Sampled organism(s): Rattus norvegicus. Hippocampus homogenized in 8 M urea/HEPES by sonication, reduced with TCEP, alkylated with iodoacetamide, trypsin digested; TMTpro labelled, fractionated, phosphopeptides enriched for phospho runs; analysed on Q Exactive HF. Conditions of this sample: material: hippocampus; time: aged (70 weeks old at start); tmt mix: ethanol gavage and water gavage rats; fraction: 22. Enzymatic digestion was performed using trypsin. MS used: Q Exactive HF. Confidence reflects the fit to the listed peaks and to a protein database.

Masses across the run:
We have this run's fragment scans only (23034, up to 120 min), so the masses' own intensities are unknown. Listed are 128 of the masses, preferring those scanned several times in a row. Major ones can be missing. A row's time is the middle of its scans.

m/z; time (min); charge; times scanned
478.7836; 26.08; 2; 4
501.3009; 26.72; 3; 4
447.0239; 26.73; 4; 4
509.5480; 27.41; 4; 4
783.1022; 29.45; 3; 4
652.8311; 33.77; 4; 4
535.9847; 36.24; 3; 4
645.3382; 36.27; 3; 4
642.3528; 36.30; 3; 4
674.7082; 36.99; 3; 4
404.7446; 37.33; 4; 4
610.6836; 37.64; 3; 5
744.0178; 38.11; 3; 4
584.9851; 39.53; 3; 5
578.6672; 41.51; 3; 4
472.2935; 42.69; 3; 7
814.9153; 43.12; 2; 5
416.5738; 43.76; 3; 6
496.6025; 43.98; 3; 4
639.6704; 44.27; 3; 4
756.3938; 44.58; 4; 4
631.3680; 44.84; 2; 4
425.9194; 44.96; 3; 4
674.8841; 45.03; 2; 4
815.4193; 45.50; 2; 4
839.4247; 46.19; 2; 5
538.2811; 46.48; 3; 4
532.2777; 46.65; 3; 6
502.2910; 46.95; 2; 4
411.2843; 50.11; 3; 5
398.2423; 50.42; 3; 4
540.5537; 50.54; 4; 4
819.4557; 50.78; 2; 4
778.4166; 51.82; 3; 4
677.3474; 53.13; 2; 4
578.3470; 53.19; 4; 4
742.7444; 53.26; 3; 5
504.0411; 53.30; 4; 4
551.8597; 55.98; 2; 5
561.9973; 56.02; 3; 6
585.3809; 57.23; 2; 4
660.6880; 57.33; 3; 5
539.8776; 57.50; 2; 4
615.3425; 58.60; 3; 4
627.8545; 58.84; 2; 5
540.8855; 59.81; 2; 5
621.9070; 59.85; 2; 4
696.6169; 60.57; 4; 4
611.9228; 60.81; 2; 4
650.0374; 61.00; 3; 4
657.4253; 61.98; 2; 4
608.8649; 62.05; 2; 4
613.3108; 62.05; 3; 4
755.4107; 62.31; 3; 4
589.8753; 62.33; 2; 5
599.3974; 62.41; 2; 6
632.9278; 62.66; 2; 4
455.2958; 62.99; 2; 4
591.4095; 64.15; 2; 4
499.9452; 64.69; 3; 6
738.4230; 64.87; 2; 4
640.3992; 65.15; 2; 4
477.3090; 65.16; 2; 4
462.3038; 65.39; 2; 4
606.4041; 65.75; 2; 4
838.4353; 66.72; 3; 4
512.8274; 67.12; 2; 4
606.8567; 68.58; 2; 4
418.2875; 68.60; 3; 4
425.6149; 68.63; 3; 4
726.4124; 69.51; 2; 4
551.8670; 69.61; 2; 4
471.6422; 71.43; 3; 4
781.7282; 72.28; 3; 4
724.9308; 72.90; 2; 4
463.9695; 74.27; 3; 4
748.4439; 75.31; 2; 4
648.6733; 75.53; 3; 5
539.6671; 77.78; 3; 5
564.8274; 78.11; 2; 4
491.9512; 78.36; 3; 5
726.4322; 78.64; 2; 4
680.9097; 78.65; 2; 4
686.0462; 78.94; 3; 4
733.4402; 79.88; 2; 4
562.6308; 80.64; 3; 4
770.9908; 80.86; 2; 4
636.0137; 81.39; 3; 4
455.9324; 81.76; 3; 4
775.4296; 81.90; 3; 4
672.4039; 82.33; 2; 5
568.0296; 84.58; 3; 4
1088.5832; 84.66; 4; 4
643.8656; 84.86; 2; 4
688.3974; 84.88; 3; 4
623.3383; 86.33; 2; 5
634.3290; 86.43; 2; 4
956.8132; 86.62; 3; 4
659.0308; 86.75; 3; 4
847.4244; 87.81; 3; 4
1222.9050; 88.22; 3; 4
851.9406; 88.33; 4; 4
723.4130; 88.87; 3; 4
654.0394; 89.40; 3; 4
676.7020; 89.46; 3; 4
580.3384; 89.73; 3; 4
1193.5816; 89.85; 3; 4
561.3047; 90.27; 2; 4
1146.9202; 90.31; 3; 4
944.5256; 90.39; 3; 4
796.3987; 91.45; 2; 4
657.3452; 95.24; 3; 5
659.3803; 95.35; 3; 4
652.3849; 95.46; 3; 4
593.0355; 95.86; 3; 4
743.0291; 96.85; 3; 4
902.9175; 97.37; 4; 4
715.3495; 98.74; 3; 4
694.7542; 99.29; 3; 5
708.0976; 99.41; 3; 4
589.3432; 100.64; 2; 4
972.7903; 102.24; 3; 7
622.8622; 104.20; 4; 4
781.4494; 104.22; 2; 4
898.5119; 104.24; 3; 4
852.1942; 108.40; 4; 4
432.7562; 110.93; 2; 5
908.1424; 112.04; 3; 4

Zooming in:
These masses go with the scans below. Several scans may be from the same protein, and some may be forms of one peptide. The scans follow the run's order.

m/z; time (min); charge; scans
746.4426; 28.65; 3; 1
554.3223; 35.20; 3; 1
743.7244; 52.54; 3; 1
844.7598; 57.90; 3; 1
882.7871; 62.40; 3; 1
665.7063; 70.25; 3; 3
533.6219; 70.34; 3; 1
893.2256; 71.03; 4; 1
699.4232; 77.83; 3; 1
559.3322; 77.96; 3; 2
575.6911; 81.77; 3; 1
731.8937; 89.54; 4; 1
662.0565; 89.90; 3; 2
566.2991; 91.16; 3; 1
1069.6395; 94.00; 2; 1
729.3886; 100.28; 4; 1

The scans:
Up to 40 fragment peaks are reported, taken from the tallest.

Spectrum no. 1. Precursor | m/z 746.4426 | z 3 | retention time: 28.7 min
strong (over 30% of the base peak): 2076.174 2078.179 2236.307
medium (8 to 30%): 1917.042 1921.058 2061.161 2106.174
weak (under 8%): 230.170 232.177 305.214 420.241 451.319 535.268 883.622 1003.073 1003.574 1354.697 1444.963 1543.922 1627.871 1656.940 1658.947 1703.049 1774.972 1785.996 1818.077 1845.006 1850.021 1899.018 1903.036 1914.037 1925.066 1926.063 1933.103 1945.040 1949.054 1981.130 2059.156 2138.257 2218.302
Plausible peptides:
- (tmtpro)-DDEEK(tmtpro)EK(tmtpro)K(tmtpro) (prob. 0.90)
Labelled peaks: 305.214 -> whole tag; 420.241 -> b1; 451.319 -> y1; 535.268 -> b2; 883.622 -> y2; 1354.697 -> b6; 1444.963 -> y4; 1703.049 -> y6; 1818.077 -> y7

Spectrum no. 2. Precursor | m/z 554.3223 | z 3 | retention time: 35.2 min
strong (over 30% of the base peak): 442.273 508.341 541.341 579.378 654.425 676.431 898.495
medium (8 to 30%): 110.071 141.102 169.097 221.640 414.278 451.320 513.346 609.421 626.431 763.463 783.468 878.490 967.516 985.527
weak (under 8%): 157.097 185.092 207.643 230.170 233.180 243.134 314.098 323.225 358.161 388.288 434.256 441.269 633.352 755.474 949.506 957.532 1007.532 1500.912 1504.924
Plausible peptides:
- (tmtpro)-HVLEDSPAGK(tmtpro) (prob. 0.99)
Labelled peaks: 110.071 -> immonium H; 141.102 -> internal-PA-CO; 157.097 -> internal-SP-CO; 169.097 -> internal-PA; 185.092 -> internal-SP; 221.640 -> b1^2+; 243.134 -> internal-LE; 358.161 -> internal-LED; 414.278 -> a1; 442.273 -> b1; 451.320 -> y1; 508.341 -> y2; 513.346 -> a2; 541.341 -> b2; 579.378 -> y3; 626.431 -> a3; 654.425 -> b3; 676.431 -> y4; 755.474 -> a4; 763.463 -> y5; 783.468 -> b4; 878.490 -> y6; 898.495 -> b5; 957.532 -> a6; 967.516 -> b6-H2O; 985.527 -> b6; 1007.532 -> y7

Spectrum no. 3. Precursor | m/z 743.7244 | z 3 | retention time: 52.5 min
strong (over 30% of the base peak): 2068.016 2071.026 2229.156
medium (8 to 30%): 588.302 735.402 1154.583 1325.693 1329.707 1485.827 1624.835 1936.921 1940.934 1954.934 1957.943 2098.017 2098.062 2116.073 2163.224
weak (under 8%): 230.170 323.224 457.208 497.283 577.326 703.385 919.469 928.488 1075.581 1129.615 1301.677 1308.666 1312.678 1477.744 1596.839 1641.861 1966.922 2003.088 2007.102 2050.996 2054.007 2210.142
Plausible peptides:
- (tmtpro)-SGQASPSRPESPRPPFDL (prob. 0.90)
Labelled peaks: 577.326 -> b3; 588.302 -> y5; 735.402 -> b5; 928.488 -> y8; 1075.581 -> b8; 1154.583 -> y10; 1301.677 -> b10; 1477.744 -> y13-NH3; 1624.835 -> b13-NH3; 1641.861 -> b13; 2098.062 -> b17; 2229.156 -> prec

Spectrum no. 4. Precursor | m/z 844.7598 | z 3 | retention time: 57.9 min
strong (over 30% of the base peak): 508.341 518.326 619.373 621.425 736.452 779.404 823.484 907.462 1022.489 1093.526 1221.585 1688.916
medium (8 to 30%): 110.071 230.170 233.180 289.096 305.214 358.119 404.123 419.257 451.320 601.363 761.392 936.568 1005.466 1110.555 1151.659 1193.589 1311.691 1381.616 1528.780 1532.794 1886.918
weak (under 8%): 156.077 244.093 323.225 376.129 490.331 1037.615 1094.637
Plausible peptides:
- (tmtpro)-NVTC(cam)QDAQC(cam)GGTLSDLGK(tmtpro) (prob. 0.99)
Labelled peaks: 244.093 -> internal-QD; 289.096 -> internal-C(cam)Q; 305.214 -> whole tag; 376.129 -> internal-C(cam)GGT; 404.123 -> internal-C(cam)QD; 419.257 -> b1; 451.320 -> y1; 490.331 -> a2; 508.341 -> y2; 518.326 -> b2; 601.363 -> b3-H2O; 619.373 -> b3; 621.425 -> y3; 736.452 -> y4; 761.392 -> b4-H2O; 779.404 -> b4; 823.484 -> y5; 907.462 -> b5; 936.568 -> y6; 1005.466 -> b6-NH3; 1022.489 -> b6; 1037.615 -> y7; 1093.526 -> b7; 1094.637 -> y8; 1151.659 -> y9; 1193.589 -> a8; 1221.585 -> b8; 1311.691 -> y10; 1381.616 -> b9

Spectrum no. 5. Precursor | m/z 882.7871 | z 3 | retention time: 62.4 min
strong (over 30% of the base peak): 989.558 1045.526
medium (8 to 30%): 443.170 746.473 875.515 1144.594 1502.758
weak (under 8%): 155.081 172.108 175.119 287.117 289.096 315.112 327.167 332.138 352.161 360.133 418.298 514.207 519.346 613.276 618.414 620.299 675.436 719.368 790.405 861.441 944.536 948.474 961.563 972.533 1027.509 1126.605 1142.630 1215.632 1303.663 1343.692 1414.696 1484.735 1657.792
Plausible peptides:
- (tmtpro)-LTVGAENPGC(cam)QAVPSAAVTASGER (prob. 0.99)
Labelled peaks: 155.081 -> internal-PG; 175.119 -> y1; 289.096 -> internal-C(cam)Q; 315.112 -> internal-PGC(cam); 327.167 -> internal-PSAA; 360.133 -> internal-C(cam)QA; 418.298 -> b1; 443.170 -> internal-PGC(cam)Q; 514.207 -> internal-PGC(cam)QA; 519.346 -> b2; 613.276 -> internal-PGC(cam)QAV; 618.414 -> b3; 620.299 -> y6; 675.436 -> b4; 719.368 -> y7; 746.473 -> b5; 790.405 -> y8; 861.441 -> y9; 875.515 -> b6; 948.474 -> y10; 961.563 -> a7; 972.533 -> b7-NH3; 989.558 -> b7; 1027.509 -> y11-H2O; 1045.526 -> y11; 1126.605 -> b9-NH3; 1144.594 -> y12; 1215.632 -> y13; 1303.663 -> b10; 1343.692 -> y14; 1414.696 -> b11-NH3; 1484.735 -> b12-H2O; 1502.758 -> b12; 1657.792 -> y17

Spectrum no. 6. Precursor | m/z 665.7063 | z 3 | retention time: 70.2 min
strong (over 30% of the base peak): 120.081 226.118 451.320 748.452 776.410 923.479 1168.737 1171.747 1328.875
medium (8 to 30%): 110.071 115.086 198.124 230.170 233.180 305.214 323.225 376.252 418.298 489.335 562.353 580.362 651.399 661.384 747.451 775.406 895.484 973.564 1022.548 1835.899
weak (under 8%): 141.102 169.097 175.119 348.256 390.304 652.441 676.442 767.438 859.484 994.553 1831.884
Plausible peptides:
- (tmtpro)-ALGDDFVPQPAEK(tmtpro) (prob. 0.99)
Labelled peaks: 120.081 -> immonium F; 141.102 -> internal-PA-CO; 169.097 -> internal-PA; 198.124 -> internal-PQ-CO; 226.118 -> internal-PQ; 305.214 -> whole tag; 348.256 -> a1; 376.252 -> b1; 451.320 -> y1; 489.335 -> b2; 562.353 -> y2-H2O; 580.362 -> y2; 651.399 -> y3; 661.384 -> b4; 748.452 -> y4; 776.410 -> b5; 859.484 -> y5-NH3; 895.484 -> a6; 923.479 -> b6; 973.564 -> y6; 994.553 -> a7; 1022.548 -> b7

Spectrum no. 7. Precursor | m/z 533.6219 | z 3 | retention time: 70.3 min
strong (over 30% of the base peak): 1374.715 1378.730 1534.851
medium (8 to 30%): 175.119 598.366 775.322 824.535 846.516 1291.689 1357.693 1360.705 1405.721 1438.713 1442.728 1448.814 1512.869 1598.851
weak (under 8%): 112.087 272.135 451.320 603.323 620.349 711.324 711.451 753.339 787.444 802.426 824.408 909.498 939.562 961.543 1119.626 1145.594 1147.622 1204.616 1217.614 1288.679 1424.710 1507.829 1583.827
Plausible peptides:
- (tmtpro)-GM(ox)EDLIPLVNR with a sodium ion in place of a proton (+21.982 Da); the site is not settled (prob. 0.40)
- none of these (prob. 0.60)
Labelled peaks: 112.087 -> immonium R-NH3; 175.119 -> y1; 272.135 -> y2-NH3; 598.366 -> y5; 711.324 -> b4-CH4SO; 711.451 -> y6; 775.322 -> b4; 824.408 -> b5-CH4SO; 824.535 -> y7; 961.543 -> y8; 1147.622 -> b8-CH4SO; 1598.851 -> prec

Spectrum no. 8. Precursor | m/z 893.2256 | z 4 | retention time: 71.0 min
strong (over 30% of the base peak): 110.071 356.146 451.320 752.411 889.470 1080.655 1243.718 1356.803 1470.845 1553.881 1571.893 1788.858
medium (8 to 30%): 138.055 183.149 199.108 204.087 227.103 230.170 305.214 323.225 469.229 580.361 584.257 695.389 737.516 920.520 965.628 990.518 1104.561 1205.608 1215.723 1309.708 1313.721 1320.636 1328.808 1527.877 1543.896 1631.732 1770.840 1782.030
Plausible peptides:
- (tmtpro)-K(tmtpro)LDDYLNTPLPEEIDTNTHGDEK(tmtpro) (prob. 0.99)
Labelled peaks: 110.071 -> immonium H; 199.108 -> internal-TP; 227.103 -> internal-PE; 305.214 -> whole tag; 356.146 -> internal-PEE; 451.320 -> y1; 469.229 -> internal-LPEE; 580.361 -> y2; 584.257 -> internal-PEEID; 695.389 -> y3; 737.516 -> b1; 752.411 -> y4; 889.470 -> y5; 965.628 -> b3; 990.518 -> y6; 1080.655 -> b4; 1104.561 -> y7; 1205.608 -> y8; 1215.723 -> a5; 1243.718 -> b5; 1320.636 -> y9; 1328.808 -> a6; 1356.803 -> b6; 1470.845 -> b7; 1543.896 -> a8; 1553.881 -> b8-H2O; 1571.893 -> b8; 1770.840 -> y13-H2O; 1782.030 -> b10; 1788.858 -> y13

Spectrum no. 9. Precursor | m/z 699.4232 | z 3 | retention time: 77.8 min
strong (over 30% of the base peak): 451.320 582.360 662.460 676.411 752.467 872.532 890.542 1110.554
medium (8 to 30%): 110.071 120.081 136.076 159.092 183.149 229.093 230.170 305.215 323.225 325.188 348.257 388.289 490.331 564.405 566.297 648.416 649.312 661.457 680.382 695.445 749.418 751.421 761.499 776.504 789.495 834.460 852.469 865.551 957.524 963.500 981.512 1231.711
Plausible peptides:
- K(tmtpro)GWLTINNIGIMK(tmtpro) (prob. 0.98)
Labelled peaks: 159.092 -> immonium W; 229.093 -> internal-NN; 305.215 -> whole tag; 451.320 -> y1; 490.331 -> b2; 582.360 -> y2; 648.416 -> a3; 676.411 -> b3; 695.445 -> y3; 752.467 -> y4; 761.499 -> a4; 789.495 -> b4; 865.551 -> y5; 872.532 -> b5-H2O; 890.542 -> b5; 1231.711 -> b8

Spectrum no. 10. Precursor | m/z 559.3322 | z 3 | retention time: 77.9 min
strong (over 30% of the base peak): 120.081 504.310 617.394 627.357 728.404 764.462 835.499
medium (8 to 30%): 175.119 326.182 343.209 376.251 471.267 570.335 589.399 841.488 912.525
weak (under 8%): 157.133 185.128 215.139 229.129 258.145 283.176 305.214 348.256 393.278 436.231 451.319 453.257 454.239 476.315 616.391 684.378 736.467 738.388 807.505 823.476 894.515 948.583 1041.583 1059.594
Plausible peptides:
- (tmtpro)-AQLFALTGVQPAR (prob. 0.99)
Labelled peaks: 120.081 -> immonium F; 157.133 -> internal-AL-CO; 175.119 -> y1; 185.128 -> internal-AL; 215.139 -> internal-LT; 229.129 -> y2-NH3; 258.145 -> internal-TGV; 305.214 -> whole tag; 326.182 -> y3-NH3; 343.209 -> y3; 348.256 -> a1; 376.251 -> b1; 453.257 -> y4-H2O; 454.239 -> y4-NH3; 471.267 -> y4; 476.315 -> a2; 504.310 -> b2; 570.335 -> y5; 589.399 -> a3; 617.394 -> b3; 627.357 -> y6; 728.404 -> y7; 736.467 -> a4; 764.462 -> b4; 807.505 -> a5; 823.476 -> y8-H2O; 835.499 -> b5; 841.488 -> y8; 894.515 -> y9-H2O; 912.525 -> y9; 948.583 -> b6; 1041.583 -> y10-H2O; 1059.594 -> y10

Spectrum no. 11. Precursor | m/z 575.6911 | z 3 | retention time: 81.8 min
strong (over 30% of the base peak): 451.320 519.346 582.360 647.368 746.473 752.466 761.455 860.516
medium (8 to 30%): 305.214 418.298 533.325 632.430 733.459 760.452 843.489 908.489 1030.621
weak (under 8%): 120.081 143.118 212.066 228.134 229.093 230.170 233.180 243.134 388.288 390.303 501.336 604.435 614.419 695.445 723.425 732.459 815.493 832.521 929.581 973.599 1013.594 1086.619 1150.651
Against scan 9, this peptide measures about 371.20 Da lighter. The peaks in common include that scan's y1, y2, y3 and y4. Shifted by that mass: that scan's b4 to 418.298 (b1 here), b5 to 519.346 (b2 here), b8 to 860.516 (b5 here).
Plausible peptides:
- (tmtpro)-LTINNIGIMK(tmtpro) (prob. 0.99)
Labelled peaks: 228.134 -> internal-IN; 229.093 -> internal-NN; 305.214 -> whole tag; 390.303 -> a1; 418.298 -> b1; 451.320 -> y1; 501.336 -> b2-H2O; 519.346 -> b2; 582.360 -> y2; 604.435 -> a3; 614.419 -> b3-H2O; 632.430 -> b3; 695.445 -> y3; 746.473 -> b4; 752.466 -> y4; 832.521 -> a5; 843.489 -> b5-NH3; 860.516 -> b5; 973.599 -> b6; 1013.594 -> b7-NH3; 1030.621 -> b7

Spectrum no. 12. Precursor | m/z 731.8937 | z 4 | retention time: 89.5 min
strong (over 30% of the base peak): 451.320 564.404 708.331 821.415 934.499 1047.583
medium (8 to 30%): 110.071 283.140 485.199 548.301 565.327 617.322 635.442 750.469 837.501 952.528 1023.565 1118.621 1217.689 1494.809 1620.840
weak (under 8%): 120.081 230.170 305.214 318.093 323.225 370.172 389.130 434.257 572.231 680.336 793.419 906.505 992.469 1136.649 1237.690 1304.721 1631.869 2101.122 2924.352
Plausible peptides:
- (tmtpro)-ENC(cam)LILAVSPANSDLAN(deam)SDALK(tmtpro) (prob. 0.99)
Labelled peaks: 283.140 -> internal-PAN; 305.214 -> whole tag; 318.093 -> internal-N(deam)SD; 370.172 -> internal-SPAN; 389.130 -> internal-AN(deam)SD; 434.257 -> b1; 451.320 -> y1; 485.199 -> internal-PANSD; 548.301 -> b2; 564.404 -> y2; 635.442 -> y3; 680.336 -> a3; 708.331 -> b3; 750.469 -> y4; 793.419 -> a4; 821.415 -> b4; 837.501 -> y5; 906.505 -> a5; 934.499 -> b5; 952.528 -> y6; 1023.565 -> y7; 1047.583 -> b6; 1118.621 -> b7; 1136.649 -> y8; 1217.689 -> b8; 1304.721 -> b9; 1620.840 -> y13

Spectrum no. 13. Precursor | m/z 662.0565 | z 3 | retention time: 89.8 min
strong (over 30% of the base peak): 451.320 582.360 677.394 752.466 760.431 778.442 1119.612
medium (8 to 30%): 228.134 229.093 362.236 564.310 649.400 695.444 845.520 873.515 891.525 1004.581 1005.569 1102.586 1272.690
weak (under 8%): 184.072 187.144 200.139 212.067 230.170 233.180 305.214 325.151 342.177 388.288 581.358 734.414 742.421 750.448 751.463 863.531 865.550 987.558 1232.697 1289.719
Against scan 9, the neutral mass is about 112.10 Da lighter. Recurring here: that scan's y1, y2, y3, y4 and y5. Shifted by that mass: scan 9's b3 to 564.310 (b2 here), b4 to 677.394 (b3 here), b5 to 778.442 (b4 here), b8 to 1119.612 (b7 here).
Plausible peptides:
- (tmtpro)-GW(ox)LTINNIGIMK(tmtpro) (prob. 0.90)
Labelled peaks: 200.139 -> internal-IN-CO; 228.134 -> internal-IN; 229.093 -> internal-NN; 305.214 -> whole tag; 342.177 -> internal-INN; 362.236 -> b1; 451.320 -> y1; 564.310 -> b2; 582.360 -> y2; 649.400 -> a3; 677.394 -> b3; 695.444 -> y3; 750.448 -> a4; 752.466 -> y4; 760.431 -> b4-H2O; 778.442 -> b4; 863.531 -> a5; 865.550 -> y5; 873.515 -> b5-H2O; 891.525 -> b5; 987.558 -> b6-H2O; 1005.569 -> b6; 1102.586 -> b7-NH3; 1119.612 -> b7; 1232.697 -> b8; 1272.690 -> b9-NH3; 1289.719 -> b9

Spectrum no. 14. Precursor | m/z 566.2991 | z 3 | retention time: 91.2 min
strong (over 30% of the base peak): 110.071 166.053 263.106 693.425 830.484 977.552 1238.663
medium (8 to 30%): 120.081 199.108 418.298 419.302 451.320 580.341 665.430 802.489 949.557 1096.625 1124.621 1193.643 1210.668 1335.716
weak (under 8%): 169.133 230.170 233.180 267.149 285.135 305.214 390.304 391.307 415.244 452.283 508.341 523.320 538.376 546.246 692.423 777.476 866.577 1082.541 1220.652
Plausible peptides:
- (tmtpro)-FAGLHFFNPVPM(ox) (prob. 0.98)
Labelled peaks: 110.071 -> immonium H; 120.081 -> immonium F; 166.053 -> y1; 199.108 -> y2-CH4SO; 263.106 -> y2; 285.135 -> internal-HF; 305.214 -> whole tag; 452.283 -> b1; 523.320 -> b2; 546.246 -> internal-HFFN; 580.341 -> b3; 665.430 -> a4; 693.425 -> b4; 802.489 -> a5; 830.484 -> b5; 949.557 -> a6; 977.552 -> b6; 1096.625 -> a7; 1124.621 -> b7; 1210.668 -> a8; 1220.652 -> b8-H2O; 1238.663 -> b8; 1335.716 -> b9

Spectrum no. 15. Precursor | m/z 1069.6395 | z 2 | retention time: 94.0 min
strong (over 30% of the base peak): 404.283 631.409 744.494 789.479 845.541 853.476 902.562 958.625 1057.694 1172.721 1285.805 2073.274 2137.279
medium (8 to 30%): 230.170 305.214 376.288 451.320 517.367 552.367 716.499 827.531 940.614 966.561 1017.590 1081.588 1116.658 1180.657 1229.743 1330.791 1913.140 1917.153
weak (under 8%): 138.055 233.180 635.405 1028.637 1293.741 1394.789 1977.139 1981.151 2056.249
Plausible peptides:
- (tmtpro)-VLNLTLVDLP(ox)GMTK(tmtpro) (prob. 0.50)
- (tmtpro)-VLNLTLVDLPGM(ox)TK(tmtpro) (prob. 0.50)
Labelled peaks (top candidate): 305.214 -> whole tag; 376.288 -> a1; 404.283 -> b1; 451.320 -> y1; 517.367 -> b2; 552.367 -> y2; 631.409 -> b3; 716.499 -> a4; 744.494 -> b4; 827.531 -> b5-H2O; 845.541 -> b5; 853.476 -> y5; 940.614 -> b6-H2O; 958.625 -> b6; 966.561 -> y6; 1057.694 -> b7; 1081.588 -> y7; 1172.721 -> b8; 1180.657 -> y8; 1285.805 -> b9; 1293.741 -> y9; 1394.789 -> y10

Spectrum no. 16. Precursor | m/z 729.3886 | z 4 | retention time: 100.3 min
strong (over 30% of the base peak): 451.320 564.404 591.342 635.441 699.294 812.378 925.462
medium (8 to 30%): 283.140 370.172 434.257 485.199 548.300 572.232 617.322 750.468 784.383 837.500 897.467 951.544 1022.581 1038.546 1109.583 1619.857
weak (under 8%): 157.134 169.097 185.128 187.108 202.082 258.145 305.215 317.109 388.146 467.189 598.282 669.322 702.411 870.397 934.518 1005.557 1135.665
Relative to scan 12, the neutral mass is about 10.02 Da lighter. The peaks in common include scan 12's b1, b2, y1, y2, y3, y4 and y5.
Plausible peptides:
- (tmtpro)-ENC(triox)LILAVSPANSDLANSDALK(tmtpro) (prob. 0.90)
Labelled peaks: 157.134 -> internal-LA-CO; 169.097 -> internal-PA; 185.128 -> internal-LA; 187.108 -> internal-VS; 202.082 -> internal-NS; 258.145 -> internal-AVS; 283.140 -> internal-PAN; 305.215 -> whole tag; 317.109 -> internal-NSD; 370.172 -> internal-SPAN; 388.146 -> internal-ANSD; 434.257 -> b1; 451.320 -> y1; 485.199 -> internal-PANSD; 548.300 -> b2; 564.404 -> y2; 598.282 -> internal-PANSDL; 635.441 -> y3; 699.294 -> b3; 750.468 -> y4; 784.383 -> a4; 812.378 -> b4; 837.500 -> y5; 897.467 -> a5; 925.462 -> b5; 934.518 -> y6-NH3; 951.544 -> y6; 1005.557 -> y7-NH3; 1022.581 -> y7; 1038.546 -> b6; 1109.583 -> b7; 1135.665 -> y8; 1619.857 -> y13

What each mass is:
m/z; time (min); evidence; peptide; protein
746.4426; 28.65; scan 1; (tmtpro)-DDEEK(tmtpro)EK(tmtpro)K(tmtpro); Dnm1 (or a close relative)
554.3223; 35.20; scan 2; (tmtpro)-HVLEDSPAGK(tmtpro); Mpdz
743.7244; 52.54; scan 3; (tmtpro)-SGQASPSRPESPRPPFDL; Dnm1
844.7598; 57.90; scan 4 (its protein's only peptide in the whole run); (tmtpro)-NVTC(cam)QDAQC(cam)GGTLSDLGK(tmtpro); Vma12 (rests on one peptide)
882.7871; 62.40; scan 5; (tmtpro)-LTVGAENPGC(cam)QAVPSAAVTASGER; Mpdz
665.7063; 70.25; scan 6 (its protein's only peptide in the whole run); (tmtpro)-ALGDDFVPQPAEK(tmtpro); Vars2 (rests on one peptide)
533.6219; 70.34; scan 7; (tmtpro)-GM(ox)EDLIPLVNR with a sodium ion in place of a proton (+21.982 Da); the site is not settled (only a guess); Dnm1, if the peptide is right
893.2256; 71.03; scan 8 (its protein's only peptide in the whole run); (tmtpro)-K(tmtpro)LDDYLNTPLPEEIDTNTHGDEK(tmtpro); Clic5 (rests on one peptide)
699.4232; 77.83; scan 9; K(tmtpro)GWLTINNIGIMK(tmtpro); Dnm1
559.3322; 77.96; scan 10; (tmtpro)-AQLFALTGVQPAR; Usp14
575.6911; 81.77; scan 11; (tmtpro)-LTINNIGIMK(tmtpro); Dnm1
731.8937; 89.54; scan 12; (tmtpro)-ENC(cam)LILAVSPANSDLAN(deam)SDALK(tmtpro); Dnm1
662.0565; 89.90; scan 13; (tmtpro)-GW(ox)LTINNIGIMK(tmtpro); Dnm1
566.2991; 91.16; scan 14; (tmtpro)-FAGLHFFNPVPM(ox); Hadh
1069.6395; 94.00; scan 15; (tmtpro)-VLNLTLVDLP(ox)GMTK(tmtpro) (site uncertain); Dnm1
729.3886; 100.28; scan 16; (tmtpro)-ENC(triox)LILAVSPANSDLANSDALK(tmtpro); Dnm1

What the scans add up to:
- Scans 1, 3, 9, 11, 12, 13, 15 and 16: 7 peptides of Dynamin-1 (Dnm1, P21575). These scans cover residues 129-142, 167-188, 523-535, 555-562 and 847-864 of its 864 residues. 1 of the peptides could also come from a close relative. Scan 7 may belong here too.
- Scans 2 and 5: 2 peptides of Multiple PDZ domain protein (Mpdz, O55164). These scans cover residues 1176-1185 and 1545-1568 of its 2054 residues.